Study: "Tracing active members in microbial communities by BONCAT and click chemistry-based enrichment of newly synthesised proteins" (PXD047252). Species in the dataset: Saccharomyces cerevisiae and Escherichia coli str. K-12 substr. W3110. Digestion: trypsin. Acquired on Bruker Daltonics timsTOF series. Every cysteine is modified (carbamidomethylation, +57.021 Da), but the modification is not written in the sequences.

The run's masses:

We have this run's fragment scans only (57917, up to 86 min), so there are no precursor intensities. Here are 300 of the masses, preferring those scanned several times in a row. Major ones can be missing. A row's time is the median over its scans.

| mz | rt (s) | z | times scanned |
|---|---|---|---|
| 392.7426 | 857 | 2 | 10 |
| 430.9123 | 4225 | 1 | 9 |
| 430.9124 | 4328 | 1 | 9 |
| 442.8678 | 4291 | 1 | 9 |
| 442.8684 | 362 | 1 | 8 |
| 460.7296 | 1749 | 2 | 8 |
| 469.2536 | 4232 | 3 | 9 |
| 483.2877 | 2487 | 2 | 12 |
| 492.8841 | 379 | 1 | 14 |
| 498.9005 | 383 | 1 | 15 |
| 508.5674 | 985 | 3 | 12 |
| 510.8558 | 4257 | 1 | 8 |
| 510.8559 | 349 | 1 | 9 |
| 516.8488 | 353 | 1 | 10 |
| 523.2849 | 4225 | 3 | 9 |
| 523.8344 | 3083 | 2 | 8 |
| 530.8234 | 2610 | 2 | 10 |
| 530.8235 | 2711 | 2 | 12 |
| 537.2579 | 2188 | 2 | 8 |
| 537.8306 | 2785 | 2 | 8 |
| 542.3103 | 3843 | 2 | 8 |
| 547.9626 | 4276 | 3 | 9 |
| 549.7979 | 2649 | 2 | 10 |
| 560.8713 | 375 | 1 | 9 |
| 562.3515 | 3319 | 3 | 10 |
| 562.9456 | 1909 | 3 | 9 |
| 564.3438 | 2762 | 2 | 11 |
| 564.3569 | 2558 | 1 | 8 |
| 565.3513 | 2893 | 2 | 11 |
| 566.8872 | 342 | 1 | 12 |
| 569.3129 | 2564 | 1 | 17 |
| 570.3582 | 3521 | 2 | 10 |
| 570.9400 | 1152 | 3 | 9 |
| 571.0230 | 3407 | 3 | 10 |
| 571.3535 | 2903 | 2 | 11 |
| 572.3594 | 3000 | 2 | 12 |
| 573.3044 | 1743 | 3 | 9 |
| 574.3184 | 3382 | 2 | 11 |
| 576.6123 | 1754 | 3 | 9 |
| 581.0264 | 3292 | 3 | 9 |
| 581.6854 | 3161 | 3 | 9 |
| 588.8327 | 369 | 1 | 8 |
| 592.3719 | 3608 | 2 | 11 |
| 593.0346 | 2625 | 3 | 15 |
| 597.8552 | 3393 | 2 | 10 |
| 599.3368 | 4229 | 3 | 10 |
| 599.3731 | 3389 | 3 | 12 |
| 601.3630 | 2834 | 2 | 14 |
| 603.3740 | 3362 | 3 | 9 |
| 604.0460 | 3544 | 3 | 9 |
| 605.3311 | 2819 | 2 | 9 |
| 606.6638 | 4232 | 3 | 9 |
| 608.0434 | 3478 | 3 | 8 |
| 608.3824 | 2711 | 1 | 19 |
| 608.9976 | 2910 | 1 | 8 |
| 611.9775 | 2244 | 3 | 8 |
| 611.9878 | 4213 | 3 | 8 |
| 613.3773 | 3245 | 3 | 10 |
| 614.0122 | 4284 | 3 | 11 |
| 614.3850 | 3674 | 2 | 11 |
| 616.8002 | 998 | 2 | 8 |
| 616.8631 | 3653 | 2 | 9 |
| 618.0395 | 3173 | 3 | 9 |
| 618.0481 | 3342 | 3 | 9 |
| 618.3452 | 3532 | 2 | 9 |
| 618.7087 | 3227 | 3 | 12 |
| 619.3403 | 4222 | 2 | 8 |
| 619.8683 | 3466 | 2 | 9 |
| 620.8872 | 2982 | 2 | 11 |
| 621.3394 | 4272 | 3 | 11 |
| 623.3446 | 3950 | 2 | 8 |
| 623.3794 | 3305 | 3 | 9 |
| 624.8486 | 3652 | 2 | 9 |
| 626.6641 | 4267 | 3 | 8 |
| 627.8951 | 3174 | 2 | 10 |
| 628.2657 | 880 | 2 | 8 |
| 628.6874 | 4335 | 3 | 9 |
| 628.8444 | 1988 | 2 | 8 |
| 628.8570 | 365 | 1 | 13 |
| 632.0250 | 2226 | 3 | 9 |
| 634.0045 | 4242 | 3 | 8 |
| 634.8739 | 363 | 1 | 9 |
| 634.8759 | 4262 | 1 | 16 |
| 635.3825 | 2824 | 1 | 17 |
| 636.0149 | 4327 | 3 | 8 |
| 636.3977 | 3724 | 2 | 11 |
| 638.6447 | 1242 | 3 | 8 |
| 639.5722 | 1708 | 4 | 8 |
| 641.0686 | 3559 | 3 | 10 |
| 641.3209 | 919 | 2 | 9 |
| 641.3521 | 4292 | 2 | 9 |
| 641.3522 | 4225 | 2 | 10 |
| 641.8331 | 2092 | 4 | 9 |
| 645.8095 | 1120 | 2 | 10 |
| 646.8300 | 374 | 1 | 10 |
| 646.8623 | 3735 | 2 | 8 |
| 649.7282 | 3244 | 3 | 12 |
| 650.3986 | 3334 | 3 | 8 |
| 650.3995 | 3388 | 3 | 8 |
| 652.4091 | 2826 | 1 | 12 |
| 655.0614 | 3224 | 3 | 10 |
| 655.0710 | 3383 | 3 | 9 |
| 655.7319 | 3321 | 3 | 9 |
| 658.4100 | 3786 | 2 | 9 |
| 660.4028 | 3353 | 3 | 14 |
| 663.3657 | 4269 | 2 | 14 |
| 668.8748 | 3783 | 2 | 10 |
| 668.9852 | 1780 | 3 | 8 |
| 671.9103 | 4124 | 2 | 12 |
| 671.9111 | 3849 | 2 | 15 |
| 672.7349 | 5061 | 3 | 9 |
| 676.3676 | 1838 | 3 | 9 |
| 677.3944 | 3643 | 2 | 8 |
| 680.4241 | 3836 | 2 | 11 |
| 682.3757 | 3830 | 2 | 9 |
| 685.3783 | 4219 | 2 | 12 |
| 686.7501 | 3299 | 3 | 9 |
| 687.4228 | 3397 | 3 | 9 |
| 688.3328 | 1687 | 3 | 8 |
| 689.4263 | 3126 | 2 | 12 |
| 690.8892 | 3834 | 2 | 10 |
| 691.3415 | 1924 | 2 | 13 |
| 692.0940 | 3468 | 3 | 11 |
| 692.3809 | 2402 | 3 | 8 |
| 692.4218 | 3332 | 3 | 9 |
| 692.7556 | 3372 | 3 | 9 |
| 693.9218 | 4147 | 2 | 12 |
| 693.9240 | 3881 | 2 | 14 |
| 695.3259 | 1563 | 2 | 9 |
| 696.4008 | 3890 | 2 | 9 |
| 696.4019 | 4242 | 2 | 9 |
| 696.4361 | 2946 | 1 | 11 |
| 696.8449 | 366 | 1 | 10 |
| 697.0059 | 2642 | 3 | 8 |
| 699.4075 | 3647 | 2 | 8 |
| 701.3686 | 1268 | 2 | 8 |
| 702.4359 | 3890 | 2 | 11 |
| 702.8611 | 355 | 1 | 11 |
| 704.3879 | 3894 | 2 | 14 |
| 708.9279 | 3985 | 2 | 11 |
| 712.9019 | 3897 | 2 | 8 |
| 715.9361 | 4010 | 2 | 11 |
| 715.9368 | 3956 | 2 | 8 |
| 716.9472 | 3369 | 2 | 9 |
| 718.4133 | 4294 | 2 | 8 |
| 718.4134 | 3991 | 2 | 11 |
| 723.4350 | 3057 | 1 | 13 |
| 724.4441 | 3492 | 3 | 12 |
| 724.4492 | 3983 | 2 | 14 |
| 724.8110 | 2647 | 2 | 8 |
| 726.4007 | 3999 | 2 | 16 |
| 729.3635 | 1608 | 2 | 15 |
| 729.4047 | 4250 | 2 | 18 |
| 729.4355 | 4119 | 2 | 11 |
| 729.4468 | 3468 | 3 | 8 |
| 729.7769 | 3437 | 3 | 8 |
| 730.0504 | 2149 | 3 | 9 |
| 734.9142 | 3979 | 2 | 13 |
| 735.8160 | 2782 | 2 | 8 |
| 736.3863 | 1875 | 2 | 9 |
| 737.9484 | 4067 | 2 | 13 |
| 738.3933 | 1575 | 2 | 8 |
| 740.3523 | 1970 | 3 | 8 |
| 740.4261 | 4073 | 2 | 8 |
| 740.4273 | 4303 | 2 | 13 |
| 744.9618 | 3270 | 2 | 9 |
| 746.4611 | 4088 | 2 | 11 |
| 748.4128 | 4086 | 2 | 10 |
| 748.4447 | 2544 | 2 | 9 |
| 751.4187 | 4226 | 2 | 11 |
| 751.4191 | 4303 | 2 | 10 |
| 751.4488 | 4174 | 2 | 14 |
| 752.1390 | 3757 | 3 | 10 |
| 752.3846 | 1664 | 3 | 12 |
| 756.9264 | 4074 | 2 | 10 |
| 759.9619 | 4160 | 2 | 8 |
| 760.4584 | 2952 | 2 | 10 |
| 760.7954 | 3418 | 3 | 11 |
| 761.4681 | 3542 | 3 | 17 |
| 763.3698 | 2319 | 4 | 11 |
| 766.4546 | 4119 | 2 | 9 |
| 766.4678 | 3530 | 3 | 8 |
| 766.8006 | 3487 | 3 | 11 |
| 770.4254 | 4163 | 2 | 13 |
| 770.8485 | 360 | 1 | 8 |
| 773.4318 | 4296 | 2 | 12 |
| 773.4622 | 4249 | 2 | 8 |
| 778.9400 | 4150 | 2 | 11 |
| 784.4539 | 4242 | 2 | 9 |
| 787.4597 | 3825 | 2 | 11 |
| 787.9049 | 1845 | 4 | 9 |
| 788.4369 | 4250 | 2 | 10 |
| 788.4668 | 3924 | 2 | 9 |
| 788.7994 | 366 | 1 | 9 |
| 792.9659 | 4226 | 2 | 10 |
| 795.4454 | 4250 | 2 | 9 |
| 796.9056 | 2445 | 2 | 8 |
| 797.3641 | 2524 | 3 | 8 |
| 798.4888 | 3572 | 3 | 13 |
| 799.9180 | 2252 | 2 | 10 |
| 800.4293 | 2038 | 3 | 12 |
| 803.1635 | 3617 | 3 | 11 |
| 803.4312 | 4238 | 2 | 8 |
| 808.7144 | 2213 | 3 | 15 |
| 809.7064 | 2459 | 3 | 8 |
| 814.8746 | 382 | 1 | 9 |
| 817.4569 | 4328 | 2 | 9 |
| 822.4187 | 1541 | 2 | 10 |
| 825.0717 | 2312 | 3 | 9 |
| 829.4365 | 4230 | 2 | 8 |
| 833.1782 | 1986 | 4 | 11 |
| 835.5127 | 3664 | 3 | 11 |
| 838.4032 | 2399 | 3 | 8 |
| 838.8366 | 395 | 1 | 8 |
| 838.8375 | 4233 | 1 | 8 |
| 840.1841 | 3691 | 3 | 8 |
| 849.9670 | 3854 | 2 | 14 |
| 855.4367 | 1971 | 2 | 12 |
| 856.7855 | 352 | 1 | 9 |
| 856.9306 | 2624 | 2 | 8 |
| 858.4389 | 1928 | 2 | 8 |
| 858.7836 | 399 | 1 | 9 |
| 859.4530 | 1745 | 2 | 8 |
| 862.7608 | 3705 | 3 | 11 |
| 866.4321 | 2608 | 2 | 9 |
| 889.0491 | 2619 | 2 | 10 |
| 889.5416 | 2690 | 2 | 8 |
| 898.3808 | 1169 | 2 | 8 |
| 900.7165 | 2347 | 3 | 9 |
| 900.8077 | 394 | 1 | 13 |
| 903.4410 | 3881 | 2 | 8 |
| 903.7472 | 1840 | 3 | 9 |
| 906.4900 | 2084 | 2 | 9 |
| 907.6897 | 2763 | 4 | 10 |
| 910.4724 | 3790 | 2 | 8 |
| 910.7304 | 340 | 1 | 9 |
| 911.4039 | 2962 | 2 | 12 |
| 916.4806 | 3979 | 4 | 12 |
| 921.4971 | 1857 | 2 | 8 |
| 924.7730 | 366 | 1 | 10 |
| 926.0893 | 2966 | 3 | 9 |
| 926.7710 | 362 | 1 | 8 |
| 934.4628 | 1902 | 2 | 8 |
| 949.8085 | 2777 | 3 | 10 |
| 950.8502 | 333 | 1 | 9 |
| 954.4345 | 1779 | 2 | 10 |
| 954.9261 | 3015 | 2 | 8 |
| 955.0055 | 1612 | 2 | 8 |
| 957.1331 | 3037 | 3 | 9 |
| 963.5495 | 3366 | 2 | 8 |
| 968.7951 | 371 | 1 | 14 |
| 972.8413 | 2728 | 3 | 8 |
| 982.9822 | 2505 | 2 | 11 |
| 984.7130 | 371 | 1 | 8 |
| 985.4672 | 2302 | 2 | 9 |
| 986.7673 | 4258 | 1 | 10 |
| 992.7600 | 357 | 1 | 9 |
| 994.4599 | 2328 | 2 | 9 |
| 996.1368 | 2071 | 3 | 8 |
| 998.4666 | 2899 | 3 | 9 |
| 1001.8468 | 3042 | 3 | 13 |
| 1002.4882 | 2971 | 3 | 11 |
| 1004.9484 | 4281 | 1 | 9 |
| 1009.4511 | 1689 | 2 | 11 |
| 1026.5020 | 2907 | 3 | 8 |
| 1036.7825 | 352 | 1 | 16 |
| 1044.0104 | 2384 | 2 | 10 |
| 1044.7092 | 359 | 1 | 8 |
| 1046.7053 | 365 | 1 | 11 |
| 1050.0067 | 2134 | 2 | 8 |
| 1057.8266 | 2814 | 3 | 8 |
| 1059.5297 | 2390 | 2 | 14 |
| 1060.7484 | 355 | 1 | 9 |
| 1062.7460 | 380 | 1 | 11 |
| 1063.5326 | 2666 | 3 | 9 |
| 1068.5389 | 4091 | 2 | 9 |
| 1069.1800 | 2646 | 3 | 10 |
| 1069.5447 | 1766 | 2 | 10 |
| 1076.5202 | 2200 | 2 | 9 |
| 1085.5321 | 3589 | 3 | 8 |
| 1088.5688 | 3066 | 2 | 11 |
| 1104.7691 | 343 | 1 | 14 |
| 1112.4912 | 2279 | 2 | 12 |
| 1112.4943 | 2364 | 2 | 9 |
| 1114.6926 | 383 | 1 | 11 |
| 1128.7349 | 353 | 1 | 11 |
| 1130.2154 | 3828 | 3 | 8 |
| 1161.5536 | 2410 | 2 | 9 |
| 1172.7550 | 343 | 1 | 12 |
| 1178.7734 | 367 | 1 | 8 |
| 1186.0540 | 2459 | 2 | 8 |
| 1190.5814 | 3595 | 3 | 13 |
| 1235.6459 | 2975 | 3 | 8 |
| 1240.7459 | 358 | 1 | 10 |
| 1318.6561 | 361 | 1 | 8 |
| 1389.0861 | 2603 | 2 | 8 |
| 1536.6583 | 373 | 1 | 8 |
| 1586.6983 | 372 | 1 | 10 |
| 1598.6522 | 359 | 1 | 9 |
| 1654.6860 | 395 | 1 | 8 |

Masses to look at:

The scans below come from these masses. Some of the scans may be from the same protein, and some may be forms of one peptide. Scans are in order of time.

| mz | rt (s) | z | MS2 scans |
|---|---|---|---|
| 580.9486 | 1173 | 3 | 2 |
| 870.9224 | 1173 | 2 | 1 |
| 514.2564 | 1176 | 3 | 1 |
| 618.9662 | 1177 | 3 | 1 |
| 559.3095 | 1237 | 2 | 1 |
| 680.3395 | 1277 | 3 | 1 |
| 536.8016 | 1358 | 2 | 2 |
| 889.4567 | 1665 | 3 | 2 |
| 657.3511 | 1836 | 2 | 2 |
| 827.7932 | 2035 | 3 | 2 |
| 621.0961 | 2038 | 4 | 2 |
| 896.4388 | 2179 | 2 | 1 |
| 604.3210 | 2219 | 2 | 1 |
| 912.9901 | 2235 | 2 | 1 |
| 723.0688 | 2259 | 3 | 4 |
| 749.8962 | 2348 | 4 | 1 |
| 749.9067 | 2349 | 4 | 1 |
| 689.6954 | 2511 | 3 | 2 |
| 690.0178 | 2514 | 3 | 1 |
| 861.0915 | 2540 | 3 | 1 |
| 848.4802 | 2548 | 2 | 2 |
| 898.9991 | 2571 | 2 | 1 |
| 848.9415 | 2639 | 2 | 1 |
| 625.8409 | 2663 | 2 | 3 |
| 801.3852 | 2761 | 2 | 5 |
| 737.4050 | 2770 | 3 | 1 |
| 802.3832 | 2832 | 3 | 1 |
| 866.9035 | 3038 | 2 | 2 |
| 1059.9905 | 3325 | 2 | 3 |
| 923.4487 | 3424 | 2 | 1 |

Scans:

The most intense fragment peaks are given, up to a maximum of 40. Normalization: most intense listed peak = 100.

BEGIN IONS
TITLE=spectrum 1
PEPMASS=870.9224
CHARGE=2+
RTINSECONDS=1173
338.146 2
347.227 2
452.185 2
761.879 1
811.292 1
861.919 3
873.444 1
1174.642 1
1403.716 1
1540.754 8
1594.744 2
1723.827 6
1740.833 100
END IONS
Peptide: AEHNDGADIDDLKVTK (strong)
Source protein: Large ribosomal subunit protein uL22 (rplV, P61177)
Ion assignments:
338.146	b3
347.227	y3
452.185	b4
761.879	y14-H2O++
861.919	prec-H2O++
1174.642	y11
1403.716	y13
1540.754	y14
1594.744	b15
1740.833	prec

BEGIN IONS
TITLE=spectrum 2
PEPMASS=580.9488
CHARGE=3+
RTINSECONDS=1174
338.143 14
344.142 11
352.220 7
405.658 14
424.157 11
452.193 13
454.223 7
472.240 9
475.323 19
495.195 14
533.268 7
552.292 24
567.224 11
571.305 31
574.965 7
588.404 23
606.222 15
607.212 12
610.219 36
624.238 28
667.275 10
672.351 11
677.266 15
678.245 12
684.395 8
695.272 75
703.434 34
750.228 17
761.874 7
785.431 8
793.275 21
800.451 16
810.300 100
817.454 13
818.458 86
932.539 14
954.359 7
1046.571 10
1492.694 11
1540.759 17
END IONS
The same neutral mass as scan 1, in a different charge state and at about the same time. Recurring here: that scan's b3, b4 and y14.
Peptide: AEHNDGADIDDLKVTK (very strong)
Source protein: Large ribosomal subunit protein uL22 (rplV, P61177)
Ion assignments:
338.143	b3
344.142	internal DID
352.220	y6++
405.658	b8++
424.157	internal HNDG
452.193	b4
472.240	internal DDLK
475.323	y4
588.404	y5
606.222	b6-H2O
607.212	b6-NH3
624.238	b6
667.275	a7
677.266	b7-H2O
678.245	b7-NH3
695.272	b7
703.434	y6
761.874	y14-H2O++
793.275	b8-NH3
800.451	y7-H2O
810.300	b8
818.458	y7
1046.571	y9
1540.759	y14

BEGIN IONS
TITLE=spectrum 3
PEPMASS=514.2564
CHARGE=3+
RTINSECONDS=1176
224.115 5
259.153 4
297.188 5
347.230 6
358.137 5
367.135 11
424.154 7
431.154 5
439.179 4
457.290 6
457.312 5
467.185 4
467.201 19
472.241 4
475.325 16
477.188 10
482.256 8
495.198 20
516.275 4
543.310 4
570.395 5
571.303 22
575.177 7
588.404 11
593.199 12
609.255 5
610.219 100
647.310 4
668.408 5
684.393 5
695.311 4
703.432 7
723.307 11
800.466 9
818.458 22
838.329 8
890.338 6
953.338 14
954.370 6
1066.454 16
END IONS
Compared with scan 2, the neutral mass is about 200.08 Da lighter. The peaks in common include scan 2's y4, y5, y6 and y7. Shifted by that mass: scan 2's b6 to 424.154 (b4 here), b7 to 495.198 (b5 here), b8 to 610.219 (b6 here).
Peptide: HNDGADIDDLKVTK (very strong)
Source protein: Large ribosomal subunit protein uL22 (rplV, P61177)
Ion assignments:
224.115	a2
347.230	y3
358.137	internal NDGA
367.135	b3
424.154	b4
457.312	y4-H2O
467.201	a5
472.241	internal DDLK
475.325	y4
477.188	b9++
495.198	b5
570.395	y5-H2O
588.404	y5
593.199	b6-NH3
610.219	b6
647.310	b12++
695.311	a7
703.432	y6
723.307	b7
800.466	y7-H2O
818.458	y7
838.329	b8
1066.454	b10

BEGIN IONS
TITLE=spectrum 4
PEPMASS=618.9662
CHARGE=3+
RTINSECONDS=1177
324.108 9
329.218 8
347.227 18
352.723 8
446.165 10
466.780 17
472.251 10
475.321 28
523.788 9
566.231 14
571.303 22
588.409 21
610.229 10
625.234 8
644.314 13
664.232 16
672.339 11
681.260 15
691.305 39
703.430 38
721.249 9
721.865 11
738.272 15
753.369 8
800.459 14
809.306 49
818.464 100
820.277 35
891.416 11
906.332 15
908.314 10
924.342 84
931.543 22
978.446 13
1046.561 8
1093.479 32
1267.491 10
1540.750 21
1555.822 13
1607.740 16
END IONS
Relative to scan 1, this peptide measures about 114.05 Da heavier. Shared peaks include that scan's y3 and y14. Moved by the same mass: scan 1's b4 to 566.231 (b5 here).
Peptide: NAEHNDGADIDDLKVTK (very strong)
Source protein: Large ribosomal subunit protein uL22 (rplV, P61177)
Ion assignments:
329.218	y3-H2O
347.227	y3
475.321	y4
523.788	y9++
566.231	b5
588.409	y5
625.234	b12-H2O++
664.232	b6-NH3
681.260	b6
703.430	y6
721.249	b7-NH3
738.272	b7
800.459	y7-H2O
809.306	b8
818.464	y7
906.332	b9-H2O
924.342	b9
931.543	y8
1046.561	y9
1267.491	b12
1540.750	y14
1607.740	b15

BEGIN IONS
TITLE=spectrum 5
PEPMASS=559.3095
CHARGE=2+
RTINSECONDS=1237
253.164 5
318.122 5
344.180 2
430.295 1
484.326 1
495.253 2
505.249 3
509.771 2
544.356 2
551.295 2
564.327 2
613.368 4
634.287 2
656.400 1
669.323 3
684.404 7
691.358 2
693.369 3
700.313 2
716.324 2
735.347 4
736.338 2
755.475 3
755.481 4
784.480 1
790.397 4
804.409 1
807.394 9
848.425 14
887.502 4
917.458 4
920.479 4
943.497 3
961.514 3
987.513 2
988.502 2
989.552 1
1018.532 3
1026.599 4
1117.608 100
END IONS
Peptide: LRITEAVCR (very strong)
Source protein: Pyruvate kinase I (pykF, P0AD62)
Ion assignments:
253.164	b2-NH3
318.122	y2-NH3
344.180	internal ITE
484.326	b4
505.249	y4
613.368	b5
634.287	y5
684.404	b6
735.347	y6
848.425	y7
943.497	b8
987.513	y8-NH3
1117.608	prec

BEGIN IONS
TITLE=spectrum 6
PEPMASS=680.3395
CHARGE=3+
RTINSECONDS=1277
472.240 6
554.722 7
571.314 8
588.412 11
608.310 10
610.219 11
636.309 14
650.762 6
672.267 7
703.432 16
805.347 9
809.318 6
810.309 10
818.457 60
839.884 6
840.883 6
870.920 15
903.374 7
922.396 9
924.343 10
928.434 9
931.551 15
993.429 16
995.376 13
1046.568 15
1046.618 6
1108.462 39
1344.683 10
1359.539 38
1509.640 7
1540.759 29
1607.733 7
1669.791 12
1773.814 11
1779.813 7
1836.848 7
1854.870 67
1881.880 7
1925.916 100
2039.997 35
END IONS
Relative to scan 4, the neutral mass is about 184.12 Da heavier. The peaks in common include scan 4's y5, y6, y7, y8, y9 and y14. Shifted by that mass: that scan's b7 to 922.396 (b9 here), b8 to 993.429 (b10 here), b9 to 1108.462 (b11 here).
Peptide: IANAEHNDGADIDDLKVTK (very strong)
Source protein: Large ribosomal subunit protein uL22 (rplV, P61177)
Ion assignments:
472.240	internal DDLK
588.412	y5
608.310	a6
636.309	b6
703.432	y6
818.457	y7
870.920	y16++
922.396	b9
931.551	y8
993.429	b10
1046.568	y9
1108.462	b11
1540.759	y14
1669.791	y15
1773.814	b17-H2O
1836.848	y17-H2O
1854.870	y17
1925.916	y18

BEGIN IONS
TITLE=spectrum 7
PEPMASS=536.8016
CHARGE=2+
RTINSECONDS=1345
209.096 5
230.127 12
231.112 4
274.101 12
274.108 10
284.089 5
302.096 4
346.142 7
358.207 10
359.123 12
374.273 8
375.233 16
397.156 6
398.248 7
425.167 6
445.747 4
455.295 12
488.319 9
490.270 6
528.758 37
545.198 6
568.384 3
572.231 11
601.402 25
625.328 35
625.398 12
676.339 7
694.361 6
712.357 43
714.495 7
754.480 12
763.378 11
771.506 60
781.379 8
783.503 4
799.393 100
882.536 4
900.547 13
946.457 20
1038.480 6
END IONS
Peptide: ADDGVNKLLK (very weak)
Source protein: 4-alpha-glucanotransferase (malQ, P15977), if the peptide is right
Ion assignments:
274.101	a3
284.089	b3-H2O
302.096	b3
359.123	b4
455.295	internal VNKL
572.231	b6
714.495	y6
754.480	y7-NH3
771.506	y7

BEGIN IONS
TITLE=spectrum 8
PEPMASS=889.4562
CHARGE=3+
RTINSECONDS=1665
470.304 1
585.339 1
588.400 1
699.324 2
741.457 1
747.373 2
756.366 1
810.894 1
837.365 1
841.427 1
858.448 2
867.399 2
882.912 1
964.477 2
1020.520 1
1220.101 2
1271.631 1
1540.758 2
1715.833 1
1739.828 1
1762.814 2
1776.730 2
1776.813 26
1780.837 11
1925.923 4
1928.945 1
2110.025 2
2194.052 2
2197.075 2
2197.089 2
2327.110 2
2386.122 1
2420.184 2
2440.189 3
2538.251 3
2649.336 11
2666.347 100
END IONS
Compared with scan 6, this peptide measures about 627.35 Da heavier. Shared peaks include scan 6's y5, y14 and y18.
Peptide: KVLESAIANAEHNDGADIDDLKVTK (strong)
Source protein: Large ribosomal subunit protein uL22 (rplV, P61177)
Ion assignments:
470.304	b4
588.400	y5
741.457	b7
810.894	b16++
1220.101	y23++
1271.631	y12-H2O
1540.758	y14
1925.923	y18
2110.025	y20
2197.075	y21
2538.251	y24
2666.347	prec

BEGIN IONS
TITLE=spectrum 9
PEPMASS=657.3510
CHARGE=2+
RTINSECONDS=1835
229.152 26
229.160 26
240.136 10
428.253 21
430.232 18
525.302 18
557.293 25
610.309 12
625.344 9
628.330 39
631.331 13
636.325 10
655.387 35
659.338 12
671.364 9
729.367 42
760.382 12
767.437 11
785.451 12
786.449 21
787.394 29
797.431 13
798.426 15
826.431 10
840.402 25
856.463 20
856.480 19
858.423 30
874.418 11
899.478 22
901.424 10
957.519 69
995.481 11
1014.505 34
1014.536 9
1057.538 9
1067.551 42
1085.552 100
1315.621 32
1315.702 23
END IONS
Peptide: GAVETAEKLDAPL (very strong)
Source protein: Pyruvate kinase I (pykF, P0AD62)
Ion assignments:
229.152	y2
767.437	y7-H2O
785.451	y7
856.480	y8
899.478	b9
957.519	y9
1014.505	b10
1067.551	b11-H2O
1085.552	b11

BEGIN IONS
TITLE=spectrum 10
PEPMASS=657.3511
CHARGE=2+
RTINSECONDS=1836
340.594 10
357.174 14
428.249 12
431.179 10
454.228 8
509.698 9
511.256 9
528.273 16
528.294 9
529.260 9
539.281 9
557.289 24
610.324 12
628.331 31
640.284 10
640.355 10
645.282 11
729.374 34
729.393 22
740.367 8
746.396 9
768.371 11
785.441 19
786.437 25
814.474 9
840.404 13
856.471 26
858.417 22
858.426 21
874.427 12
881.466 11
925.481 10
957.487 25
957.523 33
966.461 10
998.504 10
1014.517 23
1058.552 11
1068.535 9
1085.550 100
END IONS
Same precursor as scan 9 and at about the same time. Shared peaks include scan 9's b10, b11, y7, y8 and y9.
Peptide: GAVETAEKLDAPL (very strong)
Source protein: Pyruvate kinase I (pykF, P0AD62)
Ion assignments:
357.174	b4
428.249	internal KLDA
431.179	internal ETAE
511.256	b6-H2O
528.294	y5
529.260	b6
640.284	b7-H2O
785.441	y7
856.471	y8
881.466	b9-H2O
957.523	y9
1014.517	b10
1068.535	b11-NH3
1085.550	b11

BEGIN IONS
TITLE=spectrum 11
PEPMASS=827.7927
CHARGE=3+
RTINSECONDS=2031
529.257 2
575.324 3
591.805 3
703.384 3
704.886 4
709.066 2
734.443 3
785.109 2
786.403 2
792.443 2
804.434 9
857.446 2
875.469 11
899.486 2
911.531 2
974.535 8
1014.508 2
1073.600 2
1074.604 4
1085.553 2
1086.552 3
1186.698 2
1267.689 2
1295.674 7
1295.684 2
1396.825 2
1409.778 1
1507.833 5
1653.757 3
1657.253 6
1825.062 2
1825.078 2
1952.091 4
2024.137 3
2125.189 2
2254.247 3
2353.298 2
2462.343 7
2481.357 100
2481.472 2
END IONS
Relative to scan 10, the neutral mass is about 1167.67 Da heavier. Shared peaks include scan 10's b6, b10 and b11. Moved by the same mass: scan 10's y8 to 2024.137 (y20 here), y9 to 2125.189 (y21 here).
Peptide: GAVETAEKLDAPLIVVATQGGKSAR (very strong)
Source protein: Pyruvate kinase I (pykF, P0AD62)
Ion assignments:
529.257	b6
575.324	y6
591.805	b12++
703.384	y7
704.886	b14++
734.443	y15++
785.109	y23+++
786.403	b8
804.434	y8
857.446	y9-H2O
875.469	y9
899.486	b9
974.535	y10
1014.508	b10
1073.600	y11
1085.553	b11
1186.698	y12
1267.689	a13
1295.684	b13
1396.825	y14
1507.833	b15
2024.137	y20
2125.189	y21
2254.247	y22
2353.298	y23
2481.357	prec

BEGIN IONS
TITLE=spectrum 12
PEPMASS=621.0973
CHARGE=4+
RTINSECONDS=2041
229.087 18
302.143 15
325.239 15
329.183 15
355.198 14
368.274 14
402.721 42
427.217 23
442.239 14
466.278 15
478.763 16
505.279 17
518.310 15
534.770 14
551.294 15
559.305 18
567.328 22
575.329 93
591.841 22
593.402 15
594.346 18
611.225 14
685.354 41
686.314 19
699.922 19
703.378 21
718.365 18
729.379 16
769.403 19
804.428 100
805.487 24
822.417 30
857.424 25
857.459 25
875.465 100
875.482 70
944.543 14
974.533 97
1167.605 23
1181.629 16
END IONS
Same neutral mass as scan 11, at another charge and at about the same time. Recurring here: that scan's y6, y7, y8, y9 and y10.
Peptide: GAVETAEKLDAPLIVVATQGGKSAR (strong)
Source protein: Pyruvate kinase I (pykF, P0AD62)
Ion assignments:
402.721	y8++
466.278	y14+++
478.763	y10-H2O++
518.310	y5
534.770	b11-NH3++
575.329	y6
593.402	internal PLIVVA
703.378	y7
804.428	y8
857.459	y9-H2O
875.465	y9
974.533	y10

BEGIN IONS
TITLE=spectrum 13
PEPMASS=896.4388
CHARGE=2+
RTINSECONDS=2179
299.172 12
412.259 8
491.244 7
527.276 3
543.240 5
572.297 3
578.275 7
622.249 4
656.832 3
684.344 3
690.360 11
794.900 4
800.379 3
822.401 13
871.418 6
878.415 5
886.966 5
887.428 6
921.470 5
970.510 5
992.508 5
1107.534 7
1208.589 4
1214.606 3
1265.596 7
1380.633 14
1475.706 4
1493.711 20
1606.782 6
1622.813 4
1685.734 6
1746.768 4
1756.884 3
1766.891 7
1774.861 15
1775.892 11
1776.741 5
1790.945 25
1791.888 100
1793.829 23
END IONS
Peptide: NAILDGTDAVMLSGESAK (very strong)
Source protein: Pyruvate kinase I (pykF, P0AD62)
Ion assignments:
299.172	b3
412.259	b4
491.244	y5
527.276	b5
578.275	y6
794.900	y16-H2O++
800.379	b8
822.401	y8
871.418	b9
887.428	prec-H2O++
921.470	y9
992.508	y10
1107.534	y11
1208.589	y12
1214.606	b12
1265.596	y13
1380.633	y14
1475.706	y15-H2O
1493.711	y15
1606.782	y16
1791.888	prec

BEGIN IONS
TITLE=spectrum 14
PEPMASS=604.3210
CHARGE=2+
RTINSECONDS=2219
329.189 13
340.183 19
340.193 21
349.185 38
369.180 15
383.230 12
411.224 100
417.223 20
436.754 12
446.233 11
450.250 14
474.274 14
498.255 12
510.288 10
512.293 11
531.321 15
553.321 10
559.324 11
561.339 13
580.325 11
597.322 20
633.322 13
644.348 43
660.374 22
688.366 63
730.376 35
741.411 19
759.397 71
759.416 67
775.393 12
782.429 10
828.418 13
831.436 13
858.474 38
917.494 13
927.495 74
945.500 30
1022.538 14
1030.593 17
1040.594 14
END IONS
Peptide: GKYPLEAVSIM (very strong)
Source protein: Pyruvate kinase I (pykF, P0AD62)
Ion assignments:
340.183	internal PLE
349.185	b3
411.224	internal PLEA
446.233	b4
510.288	internal PLEAV
559.324	b5
597.322	internal PLEAVS
660.374	a6
688.366	b6
759.397	b7
858.474	b8
927.495	b9-H2O
945.500	b9
1022.538	y9
1040.594	b10-H2O

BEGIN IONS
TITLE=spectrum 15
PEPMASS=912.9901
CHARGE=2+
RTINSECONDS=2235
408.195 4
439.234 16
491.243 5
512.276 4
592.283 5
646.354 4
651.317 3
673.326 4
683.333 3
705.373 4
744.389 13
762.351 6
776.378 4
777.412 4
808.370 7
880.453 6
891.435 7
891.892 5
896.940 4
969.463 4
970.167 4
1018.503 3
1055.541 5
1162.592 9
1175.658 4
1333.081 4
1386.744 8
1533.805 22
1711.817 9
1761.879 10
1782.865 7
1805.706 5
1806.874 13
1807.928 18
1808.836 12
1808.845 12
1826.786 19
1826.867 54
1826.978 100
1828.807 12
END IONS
Peptide: KYFPDATILALTTNEK (strong)
Source protein: Pyruvate kinase I (pykF, P0AD62)
Ion assignments:
439.234	b3
491.243	y4
592.283	y5
651.317	b5
705.373	y6
1386.744	y13
1533.805	y14

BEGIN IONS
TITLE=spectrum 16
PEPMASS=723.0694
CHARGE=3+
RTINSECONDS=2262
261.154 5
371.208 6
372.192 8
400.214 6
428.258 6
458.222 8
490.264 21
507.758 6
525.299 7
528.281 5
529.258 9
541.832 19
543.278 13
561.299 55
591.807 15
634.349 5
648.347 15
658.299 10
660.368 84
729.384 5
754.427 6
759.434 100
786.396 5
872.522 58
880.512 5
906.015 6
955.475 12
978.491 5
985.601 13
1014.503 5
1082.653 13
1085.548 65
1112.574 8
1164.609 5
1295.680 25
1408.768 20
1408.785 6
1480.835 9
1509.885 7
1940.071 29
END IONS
Relative to scan 11, this peptide measures about 314.17 Da lighter. Shared peaks include scan 11's b6, b8, b10, b11, b12++ and b13. Shifted by that mass: that scan's y6 to 261.154 (y3 here), y8 to 490.264 (y5 here), y9 to 561.299 (y6 here), y10 to 660.368 (y7 here), y11 to 759.434 (y8 here).
Peptide: GAVETAEKLDAPLIVVATQGGK (very strong)
Source protein: Pyruvate kinase I (pykF, P0AD62)
Ion assignments:
261.154	y3
372.192	y4-NH3
458.222	b5
490.264	y5
507.758	b10++
529.258	b6
541.832	y11++
543.278	b11++
561.299	y6
591.807	b12++
648.347	b13++
658.299	b7
660.368	y7
754.427	b15++
759.434	y8
786.396	b8
872.522	y9
906.015	y18++
985.601	y10
1014.503	b10
1082.653	y11
1085.548	b11
1295.680	b13
1408.768	b14
1509.885	y15
1940.071	y19

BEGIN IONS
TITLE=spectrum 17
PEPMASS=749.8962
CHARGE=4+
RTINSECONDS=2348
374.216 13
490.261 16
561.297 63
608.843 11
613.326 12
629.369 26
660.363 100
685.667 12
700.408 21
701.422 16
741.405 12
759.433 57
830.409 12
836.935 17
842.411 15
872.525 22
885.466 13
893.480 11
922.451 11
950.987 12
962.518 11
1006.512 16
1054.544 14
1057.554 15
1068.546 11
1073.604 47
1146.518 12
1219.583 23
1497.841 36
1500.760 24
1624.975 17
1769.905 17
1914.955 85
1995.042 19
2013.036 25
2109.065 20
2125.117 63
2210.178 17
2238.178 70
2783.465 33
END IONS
Compared with scan 16, the neutral mass is about 829.37 Da heavier. Recurring here: that scan's y5, y6, y7, y8 and y9. Shifted by that mass, divided by the ion's charge: scan 16's b10++ to 922.451 (b17++ here), b11 to 1914.955 (b18 here), b12++ to 1006.512 (b19++ here), b14 to 2238.178 (b21 here).
Peptide: ITEAVCRGAVETAEKLDAPLIVVATQGGK (strong)
Source protein: Pyruvate kinase I (pykF, P0AD62)
Ion assignments:
490.261	y5
561.297	y6
660.363	y7
759.433	y8
830.409	b7
872.525	y9
922.451	b17++
1006.512	b19++
1054.544	b20-NH3++
1057.554	b10
1914.955	b18
2125.117	b20
2210.178	a21
2238.178	b21

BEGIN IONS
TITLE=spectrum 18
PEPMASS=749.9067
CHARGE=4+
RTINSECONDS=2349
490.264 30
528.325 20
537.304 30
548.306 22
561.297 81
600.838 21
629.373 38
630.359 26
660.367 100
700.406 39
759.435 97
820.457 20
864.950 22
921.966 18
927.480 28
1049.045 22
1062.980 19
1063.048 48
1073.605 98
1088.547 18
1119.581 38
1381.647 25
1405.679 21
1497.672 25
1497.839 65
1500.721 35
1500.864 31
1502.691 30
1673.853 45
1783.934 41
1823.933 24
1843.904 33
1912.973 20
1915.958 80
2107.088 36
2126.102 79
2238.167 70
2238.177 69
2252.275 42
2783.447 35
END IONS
Same precursor as scan 17 and at about the same time. Recurring here: that scan's b21, y5, y6, y7 and y8.
Peptide: ITEAVCRGAVETAEKLDAPLIVVATQGGK (strong)
Source protein: Pyruvate kinase I (pykF, P0AD62)
Ion assignments:
490.264	y5
561.297	y6
660.367	y7
759.435	y8
864.950	b16++
1063.048	b20++
1119.581	b21++
1843.904	b17
2107.088	b20-H2O
2238.177	b21
Looks chimeric with: LSFDINEDVAAPYIATGARPK [z=3] - y5 528.325, y6 629.373, y7 700.406, y10 1073.605

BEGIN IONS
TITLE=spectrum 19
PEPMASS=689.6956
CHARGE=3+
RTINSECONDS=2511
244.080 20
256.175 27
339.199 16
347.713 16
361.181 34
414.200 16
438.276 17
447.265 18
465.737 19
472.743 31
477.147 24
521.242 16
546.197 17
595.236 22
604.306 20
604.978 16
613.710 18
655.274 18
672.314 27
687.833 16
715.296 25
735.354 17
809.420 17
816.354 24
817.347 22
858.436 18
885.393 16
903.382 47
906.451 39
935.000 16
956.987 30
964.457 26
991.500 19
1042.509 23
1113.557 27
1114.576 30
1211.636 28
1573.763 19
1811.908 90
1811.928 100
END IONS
Peptide: GVVPQLVKEITSTDDFYR (strong)
Source protein: Pyruvate kinase I (pykF, P0AD62)
Ion assignments:
339.199	internal PQL
687.833	y11++
715.296	y5
816.354	y6
903.382	y7
906.451	y15++
1811.908	y15

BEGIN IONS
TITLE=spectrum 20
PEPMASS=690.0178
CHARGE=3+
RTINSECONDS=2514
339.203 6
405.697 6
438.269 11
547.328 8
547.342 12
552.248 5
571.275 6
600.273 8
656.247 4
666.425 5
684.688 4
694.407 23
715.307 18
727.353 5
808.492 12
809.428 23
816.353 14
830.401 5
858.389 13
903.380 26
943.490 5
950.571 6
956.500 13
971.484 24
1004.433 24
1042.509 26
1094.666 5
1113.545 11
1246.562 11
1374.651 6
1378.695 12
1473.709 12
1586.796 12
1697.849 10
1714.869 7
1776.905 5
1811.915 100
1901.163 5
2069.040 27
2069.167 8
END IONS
Peptide: GVVPQLVKEITSTDDFYR via the M+1 peak (weak); else GVVPQ(deam)LVKEITSTDDFYR (very weak)
Source protein: Pyruvate kinase I (pykF, P0AD62)
Ion assignments (top candidate):
339.203	internal PQL
438.269	internal VPQL
600.273	y4
715.307	y5
816.353	y6
903.380	y7
950.571	b9
1004.433	y8
1246.562	y10
1374.651	y11
1473.709	y12
1586.796	y13
1697.849	y14-NH3
1714.869	y14
1811.915	y15

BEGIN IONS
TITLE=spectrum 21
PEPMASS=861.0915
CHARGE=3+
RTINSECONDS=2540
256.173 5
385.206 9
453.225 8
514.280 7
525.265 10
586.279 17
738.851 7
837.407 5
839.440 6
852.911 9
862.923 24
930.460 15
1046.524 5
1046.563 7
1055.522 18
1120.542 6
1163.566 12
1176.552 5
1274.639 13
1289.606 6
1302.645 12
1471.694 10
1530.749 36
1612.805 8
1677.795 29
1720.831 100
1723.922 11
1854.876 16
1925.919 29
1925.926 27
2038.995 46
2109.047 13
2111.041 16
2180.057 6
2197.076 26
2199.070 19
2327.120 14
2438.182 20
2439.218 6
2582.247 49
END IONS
Peptide: (carb)-VLESAIANAEHNDGADIDDLKVTK (very weak)
Source protein: Large ribosomal subunit protein uL22 (rplV, P61177), if the peptide is right
Ion assignments:
385.206	b3
525.265	b5-H2O
1046.524	y20-H2O++
1046.563	y9
1055.522	y20++
1163.566	y22++
1854.876	y17
1925.919	y18
2038.995	y19
2180.057	y21-NH3
2197.076	y21
2439.218	y23

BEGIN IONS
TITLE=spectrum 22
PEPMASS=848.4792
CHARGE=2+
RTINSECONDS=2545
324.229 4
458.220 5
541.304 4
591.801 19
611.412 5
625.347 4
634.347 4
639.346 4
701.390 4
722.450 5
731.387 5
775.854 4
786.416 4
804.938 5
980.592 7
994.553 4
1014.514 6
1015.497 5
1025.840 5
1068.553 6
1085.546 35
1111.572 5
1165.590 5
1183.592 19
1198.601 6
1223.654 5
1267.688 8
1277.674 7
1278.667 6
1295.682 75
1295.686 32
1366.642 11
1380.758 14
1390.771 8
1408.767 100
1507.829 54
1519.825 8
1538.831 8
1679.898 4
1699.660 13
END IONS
Compared with scan 9, this peptide measures about 382.26 Da heavier. Recurring here: that scan's b10 and b11. Moved by the same mass: that scan's y2 to 611.412 (y6 here).
Peptide: GAVETAEKLDAPLIVVA (strong)
Source protein: Pyruvate kinase I (pykF, P0AD62)
Ion assignments:
324.229	internal PLI
458.220	b5
591.801	b12++
611.412	y6
639.346	b13-H2O++
1014.514	b10
1085.546	b11
1165.590	b12-NH3
1267.688	a13
1277.674	b13-H2O
1278.667	b13-NH3
1295.686	b13
1390.771	b14-H2O
1408.767	b14
1507.829	b15

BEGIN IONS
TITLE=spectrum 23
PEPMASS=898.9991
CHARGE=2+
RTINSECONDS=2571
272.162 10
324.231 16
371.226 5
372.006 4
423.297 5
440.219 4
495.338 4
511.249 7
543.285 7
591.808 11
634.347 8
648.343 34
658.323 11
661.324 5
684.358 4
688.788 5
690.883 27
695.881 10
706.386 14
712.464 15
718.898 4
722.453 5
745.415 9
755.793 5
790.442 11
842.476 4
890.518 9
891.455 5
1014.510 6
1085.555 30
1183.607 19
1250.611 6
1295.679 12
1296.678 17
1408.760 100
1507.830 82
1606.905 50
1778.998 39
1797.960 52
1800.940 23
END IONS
Against scan 22, the neutral mass is about 101.04 Da heavier. The peaks in common include that scan's b10, b11, b12++, b13, b14 and b15. Shifted by that mass: scan 22's y6 to 712.464 (y7 here).
Peptide: GAVETAEKLDAPLIVVAT (strong)
Source protein: Pyruvate kinase I (pykF, P0AD62)
Ion assignments:
272.162	y3-H2O
324.231	internal PLI
371.226	y4-H2O
423.297	internal PLIV
440.219	b5-H2O
511.249	b6-H2O
543.285	b11++
591.808	b12++
648.343	b13++
695.881	b14-H2O++
712.464	y7
745.415	b15-H2O++
1014.510	b10
1085.555	b11
1295.679	b13
1296.678	b13 isotope
1408.760	b14
1507.830	b15
1606.905	b16

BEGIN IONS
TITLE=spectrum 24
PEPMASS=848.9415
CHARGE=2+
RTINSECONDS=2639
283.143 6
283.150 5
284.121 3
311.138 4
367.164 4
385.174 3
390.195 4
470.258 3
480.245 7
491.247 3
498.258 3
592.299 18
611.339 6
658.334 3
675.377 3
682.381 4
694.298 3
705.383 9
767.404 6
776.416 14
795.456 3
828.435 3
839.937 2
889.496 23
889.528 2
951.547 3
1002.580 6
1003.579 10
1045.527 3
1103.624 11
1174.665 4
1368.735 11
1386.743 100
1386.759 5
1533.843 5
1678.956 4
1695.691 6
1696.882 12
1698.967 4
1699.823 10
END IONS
Relative to scan 15, this peptide measures about 128.10 Da lighter. Shared peaks include scan 15's y4, y6 and y13. Shifted by that mass: scan 15's b3 to 311.138 (b2 here).
Peptide: YFPDATILALTTNEK (very strong)
Source protein: Pyruvate kinase I (pykF, P0AD62)
Ion assignments:
283.143	a2
284.121	internal PDA
311.138	b2
390.195	y3
491.247	y4
592.299	y5
611.339	internal PDATIL
705.383	y6
767.404	y14++
776.416	y7
839.937	prec-H2O++
889.496	y8
1002.580	y9
1103.624	y10
1174.665	y11
1368.735	y13-H2O
1386.743	y13
1533.843	y14
1696.882	prec

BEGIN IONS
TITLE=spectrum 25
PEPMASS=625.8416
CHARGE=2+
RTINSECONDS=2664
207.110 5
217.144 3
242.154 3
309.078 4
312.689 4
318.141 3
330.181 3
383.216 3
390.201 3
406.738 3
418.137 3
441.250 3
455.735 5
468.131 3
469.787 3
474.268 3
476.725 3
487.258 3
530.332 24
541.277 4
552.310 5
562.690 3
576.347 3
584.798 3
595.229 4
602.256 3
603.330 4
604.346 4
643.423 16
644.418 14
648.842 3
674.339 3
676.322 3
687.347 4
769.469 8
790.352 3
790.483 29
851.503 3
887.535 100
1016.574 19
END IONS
Peptide: AYEPFIELLR (very strong)
Source protein: 4-alpha-glucanotransferase (malQ, P15977)
Ion assignments:
207.110	a2
390.201	internal FIE
487.258	internal EPFI
530.332	y4
643.423	y5
790.483	y6
887.535	y7
1016.574	y8

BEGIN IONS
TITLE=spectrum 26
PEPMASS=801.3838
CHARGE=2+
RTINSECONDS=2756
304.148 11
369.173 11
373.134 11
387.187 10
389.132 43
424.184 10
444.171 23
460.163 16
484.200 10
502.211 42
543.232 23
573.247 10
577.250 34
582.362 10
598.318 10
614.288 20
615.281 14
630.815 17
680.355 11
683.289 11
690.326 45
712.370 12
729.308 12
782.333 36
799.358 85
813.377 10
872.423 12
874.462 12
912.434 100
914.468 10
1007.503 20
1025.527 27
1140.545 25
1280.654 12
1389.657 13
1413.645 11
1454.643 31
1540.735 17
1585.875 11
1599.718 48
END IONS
Peptide: AEAGDVANAILDGTDAV (very strong)
Source protein: Pyruvate kinase I (pykF, P0AD62)
Ion assignments:
304.148	y3
373.134	internal EAGD
387.187	y4-H2O
389.132	internal DGTD
444.171	b5
543.232	b6
577.250	y6
614.288	b7
690.326	y7
782.333	b9-NH3
799.358	b9
874.462	y9
912.434	b10
1007.503	b11-H2O
1025.527	b11
1140.545	b12
1413.645	b15

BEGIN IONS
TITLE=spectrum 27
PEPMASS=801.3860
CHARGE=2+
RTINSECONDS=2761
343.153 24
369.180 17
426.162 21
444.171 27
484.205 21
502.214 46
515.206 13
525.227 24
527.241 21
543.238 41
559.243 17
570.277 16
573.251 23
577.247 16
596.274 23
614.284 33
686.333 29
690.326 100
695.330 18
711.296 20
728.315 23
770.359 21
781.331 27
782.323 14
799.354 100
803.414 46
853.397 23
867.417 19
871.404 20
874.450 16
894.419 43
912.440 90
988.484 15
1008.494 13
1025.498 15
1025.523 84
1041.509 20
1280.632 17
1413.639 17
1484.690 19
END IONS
Same precursor as scan 26 and at about the same time. Shared peaks include that scan's b7, b9, b10, b11, b15, y6, y7 and y9.
Peptide: AEAGDVANAILDGTDAV (very strong)
Source protein: Pyruvate kinase I (pykF, P0AD62)
Ion assignments:
426.162	b5-H2O
444.171	b5
525.227	b6-H2O
543.238	b6
559.243	y6-H2O
577.247	y6
596.274	b7-H2O
614.284	b7
690.326	y7
711.296	b8-NH3
728.315	b8
782.323	b9-NH3
799.354	b9
803.414	y8
874.450	y9
894.419	b10-H2O
912.440	b10
988.484	y10
1008.494	b11-NH3
1025.523	b11
1041.509	y11-H2O
1280.632	b14-H2O
1413.639	b15
1484.690	b16

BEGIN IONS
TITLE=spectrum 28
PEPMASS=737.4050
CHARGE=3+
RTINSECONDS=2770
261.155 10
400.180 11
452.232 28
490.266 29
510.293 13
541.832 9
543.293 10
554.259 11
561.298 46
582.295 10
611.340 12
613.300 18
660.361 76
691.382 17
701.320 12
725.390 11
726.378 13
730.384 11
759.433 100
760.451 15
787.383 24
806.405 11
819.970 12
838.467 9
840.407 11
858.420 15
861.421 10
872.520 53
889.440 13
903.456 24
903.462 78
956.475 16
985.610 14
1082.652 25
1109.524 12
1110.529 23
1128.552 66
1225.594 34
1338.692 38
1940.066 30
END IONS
Compared with scan 16, the neutral mass is about 43.01 Da heavier. Shared peaks include scan 16's y6, y7, y8, y9, y10, y11, y11++ and y19. Moved by the same mass, divided by the ion's charge: scan 16's b7 to 701.320, b11 to 1128.552, b12++ to 613.300, b13 to 1338.692.
Peptide: (carb)-GAVETAEKLDAPLIVVATQGGK (moderate)
Source protein: Pyruvate kinase I (pykF, P0AD62), if the peptide is right
Ion assignments:
261.155	y3
400.180	b4
490.266	y5
541.832	y11++
543.293	y6-H2O
554.259	b6-H2O
561.298	y6
613.300	b12++
660.361	y7
701.320	b7
726.378	b14++
759.433	y8
819.970	y16++
872.520	y9
985.610	y10
1082.652	y11
1110.529	b11-H2O
1128.552	b11
1225.594	b12
1338.692	b13
1940.066	y19

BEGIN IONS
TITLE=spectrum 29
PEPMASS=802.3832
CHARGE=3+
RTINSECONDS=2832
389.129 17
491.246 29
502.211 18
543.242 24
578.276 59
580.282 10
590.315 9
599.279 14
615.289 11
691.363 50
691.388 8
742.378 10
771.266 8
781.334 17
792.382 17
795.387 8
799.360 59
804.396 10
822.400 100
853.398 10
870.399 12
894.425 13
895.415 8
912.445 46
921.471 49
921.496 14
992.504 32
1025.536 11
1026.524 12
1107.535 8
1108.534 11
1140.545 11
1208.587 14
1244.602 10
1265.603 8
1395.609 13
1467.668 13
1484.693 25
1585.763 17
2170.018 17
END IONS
Relative to scan 13, this peptide measures about 613.26 Da heavier. The peaks in common include that scan's y5, y6, y8, y9, y10, y11, y12 and y13. Shifted by that mass: that scan's b3 to 912.445 (b10 here), b4 to 1025.536 (b11 here), b5 to 1140.545 (b12 here), b9 to 1484.693 (b16 here).
Peptide: AEAGDVANAILDGTDAVMLSGESAK (very strong)
Source protein: Pyruvate kinase I (pykF, P0AD62)
Ion assignments:
389.129	internal DGTD
491.246	y5
543.242	b6
578.276	y6
691.363	y7
781.334	b9-H2O
795.387	y16-NH3++
799.360	b9
804.396	y8-H2O
822.400	y8
894.425	b10-H2O
895.415	b10-NH3
912.445	b10
921.471	y9
992.504	y10
1025.536	b11
1107.535	y11
1140.545	b12
1208.587	y12
1265.603	y13
1467.668	b16-NH3
1484.693	b16
2170.018	b23-H2O

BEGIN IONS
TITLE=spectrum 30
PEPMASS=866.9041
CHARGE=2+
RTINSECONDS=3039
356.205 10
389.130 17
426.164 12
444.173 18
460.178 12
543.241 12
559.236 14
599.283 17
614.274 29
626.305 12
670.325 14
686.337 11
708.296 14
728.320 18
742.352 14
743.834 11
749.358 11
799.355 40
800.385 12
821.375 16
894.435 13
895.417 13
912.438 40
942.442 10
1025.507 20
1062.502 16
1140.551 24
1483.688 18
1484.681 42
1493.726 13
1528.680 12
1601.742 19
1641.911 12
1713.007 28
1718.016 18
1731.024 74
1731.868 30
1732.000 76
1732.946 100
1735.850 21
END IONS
Relative to scan 27, the neutral mass is about 131.04 Da heavier. Shared peaks include that scan's b5, b6, b7, b8, b9, b10 and b16. Moved by the same mass: scan 27's y6 to 708.296 (y7 here), y7 to 821.375 (y8 here).
Peptide: AEAGDVANAILDGTDAVM (very strong)
Source protein: Pyruvate kinase I (pykF, P0AD62)
Ion assignments:
389.130	internal DGTD
426.164	b5-H2O
444.173	b5
543.241	b6
614.274	b7
708.296	y7
728.320	b8
799.355	b9
821.375	y8
894.435	b10-H2O
895.417	b10-NH3
912.438	b10
1140.551	b12
1484.681	b16

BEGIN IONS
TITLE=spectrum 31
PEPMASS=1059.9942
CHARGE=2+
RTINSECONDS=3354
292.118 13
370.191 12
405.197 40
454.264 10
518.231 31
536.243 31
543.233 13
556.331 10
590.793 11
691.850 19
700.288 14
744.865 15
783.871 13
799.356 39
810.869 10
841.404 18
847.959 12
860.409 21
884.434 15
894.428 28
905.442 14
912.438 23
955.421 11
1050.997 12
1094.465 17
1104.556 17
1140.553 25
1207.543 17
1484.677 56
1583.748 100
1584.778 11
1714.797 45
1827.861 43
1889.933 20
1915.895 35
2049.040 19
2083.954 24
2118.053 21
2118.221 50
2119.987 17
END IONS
Relative to scan 29, this peptide measures about 286.15 Da lighter. Recurring here: that scan's b6, b9, b10, b12 and b16. Shifted by that mass: scan 29's y6 to 292.118 (y3 here), y8 to 536.243 (y5 here).
Peptide: AEAGDVANAILDGTDAVMLSGE (strong)
Source protein: Pyruvate kinase I (pykF, P0AD62)
Ion assignments:
292.118	y3
405.197	y4
518.231	y5-H2O
536.243	y5
543.233	b6
799.356	b9
894.428	b10-H2O
912.438	b10
1050.997	prec-H2O++
1094.465	y11
1140.553	b12
1207.543	y12
1484.677	b16
1583.748	b17
1714.797	b18
1827.861	b19

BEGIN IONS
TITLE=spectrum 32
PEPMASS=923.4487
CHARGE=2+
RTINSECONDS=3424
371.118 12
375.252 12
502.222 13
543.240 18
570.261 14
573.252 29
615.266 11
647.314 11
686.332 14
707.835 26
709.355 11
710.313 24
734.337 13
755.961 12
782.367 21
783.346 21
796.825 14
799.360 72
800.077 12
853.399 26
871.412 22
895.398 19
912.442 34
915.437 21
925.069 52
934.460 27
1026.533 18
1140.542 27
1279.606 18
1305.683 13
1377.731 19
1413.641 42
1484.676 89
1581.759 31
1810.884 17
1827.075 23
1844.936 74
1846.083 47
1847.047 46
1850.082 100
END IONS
Compared with scan 30, this peptide measures about 113.09 Da heavier. Recurring here: that scan's b6, b9, b10, b12 and b16. Shifted by that mass: that scan's y8 to 934.460 (y9 here).
Peptide: AEAGDVANAILDGTDAVML (strong)
Source protein: Pyruvate kinase I (pykF, P0AD62)
Ion assignments:
543.240	b6
710.313	b8-H2O
799.360	b9
895.398	b10-NH3
912.442	b10
934.460	y9
1140.542	b12
1413.641	b15
1484.676	b16

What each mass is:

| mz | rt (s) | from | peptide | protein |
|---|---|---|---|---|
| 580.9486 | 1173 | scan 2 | AEHNDGADIDDLKVTK | rplV |
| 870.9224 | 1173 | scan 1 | AEHNDGADIDDLKVTK | rplV |
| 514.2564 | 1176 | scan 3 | HNDGADIDDLKVTK | rplV |
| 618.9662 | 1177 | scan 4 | NAEHNDGADIDDLKVTK | rplV |
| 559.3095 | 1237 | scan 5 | LRITEAVCR | pykF |
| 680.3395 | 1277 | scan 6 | IANAEHNDGADIDDLKVTK | rplV |
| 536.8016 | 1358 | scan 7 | ADDGVNKLLK (only a guess) | malQ, if the peptide is right |
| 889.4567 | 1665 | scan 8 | KVLESAIANAEHNDGADIDDLKVTK | rplV |
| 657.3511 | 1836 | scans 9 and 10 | GAVETAEKLDAPL | pykF |
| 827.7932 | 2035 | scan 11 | GAVETAEKLDAPLIVVATQGGKSAR | pykF |
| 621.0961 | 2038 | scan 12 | GAVETAEKLDAPLIVVATQGGKSAR | pykF |
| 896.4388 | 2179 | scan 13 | NAILDGTDAVMLSGESAK | pykF |
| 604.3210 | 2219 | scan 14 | GKYPLEAVSIM | pykF |
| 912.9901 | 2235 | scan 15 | KYFPDATILALTTNEK | pykF |
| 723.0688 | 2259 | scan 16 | GAVETAEKLDAPLIVVATQGGK | pykF |
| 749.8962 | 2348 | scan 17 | ITEAVCRGAVETAEKLDAPLIVVATQGGK | pykF |
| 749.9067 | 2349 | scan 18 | ITEAVCRGAVETAEKLDAPLIVVATQGGK | pykF |
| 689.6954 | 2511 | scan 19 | GVVPQLVKEITSTDDFYR | pykF |
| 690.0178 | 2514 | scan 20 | GVVPQLVKEITSTDDFYR via the M+1 peak (uncertain) | pykF |
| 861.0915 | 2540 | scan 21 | (carb)-VLESAIANAEHNDGADIDDLKVTK (only a guess) | rplV, if the peptide is right |
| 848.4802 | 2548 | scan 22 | GAVETAEKLDAPLIVVA | pykF |
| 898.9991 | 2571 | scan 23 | GAVETAEKLDAPLIVVAT | pykF |
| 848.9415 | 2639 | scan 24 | YFPDATILALTTNEK | pykF |
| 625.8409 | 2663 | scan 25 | AYEPFIELLR | malQ |
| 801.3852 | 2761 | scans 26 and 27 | AEAGDVANAILDGTDAV | pykF |
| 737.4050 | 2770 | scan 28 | (carb)-GAVETAEKLDAPLIVVATQGGK (uncertain) | pykF, if the peptide is right |
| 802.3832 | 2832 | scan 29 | AEAGDVANAILDGTDAVMLSGESAK | pykF |
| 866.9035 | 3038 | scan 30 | AEAGDVANAILDGTDAVM | pykF |
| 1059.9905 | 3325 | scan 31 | AEAGDVANAILDGTDAVMLSGE | pykF |
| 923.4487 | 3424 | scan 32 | AEAGDVANAILDGTDAVML | pykF |

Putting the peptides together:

- Scans 1, 2, 3, 4, 6 and 8: 5 peptides of Large ribosomal subunit protein uL22 (rplV, P61177). These scans cover residues 49-73 of its 110 residues. Scan 21 may belong here too.
- Scans 5, 9, 10, 11, 12, 13, 14, 15, 16, 17, 18, 19, 20, 22, 23, 24, 26, 27, 29, 30, 31 and 32: 17 peptides of Pyruvate kinase I (pykF, P0AD62). These scans cover residues 293-328, 352-385, 389-404 and 414-431 of its 470 residues. Scan 28 may belong here too.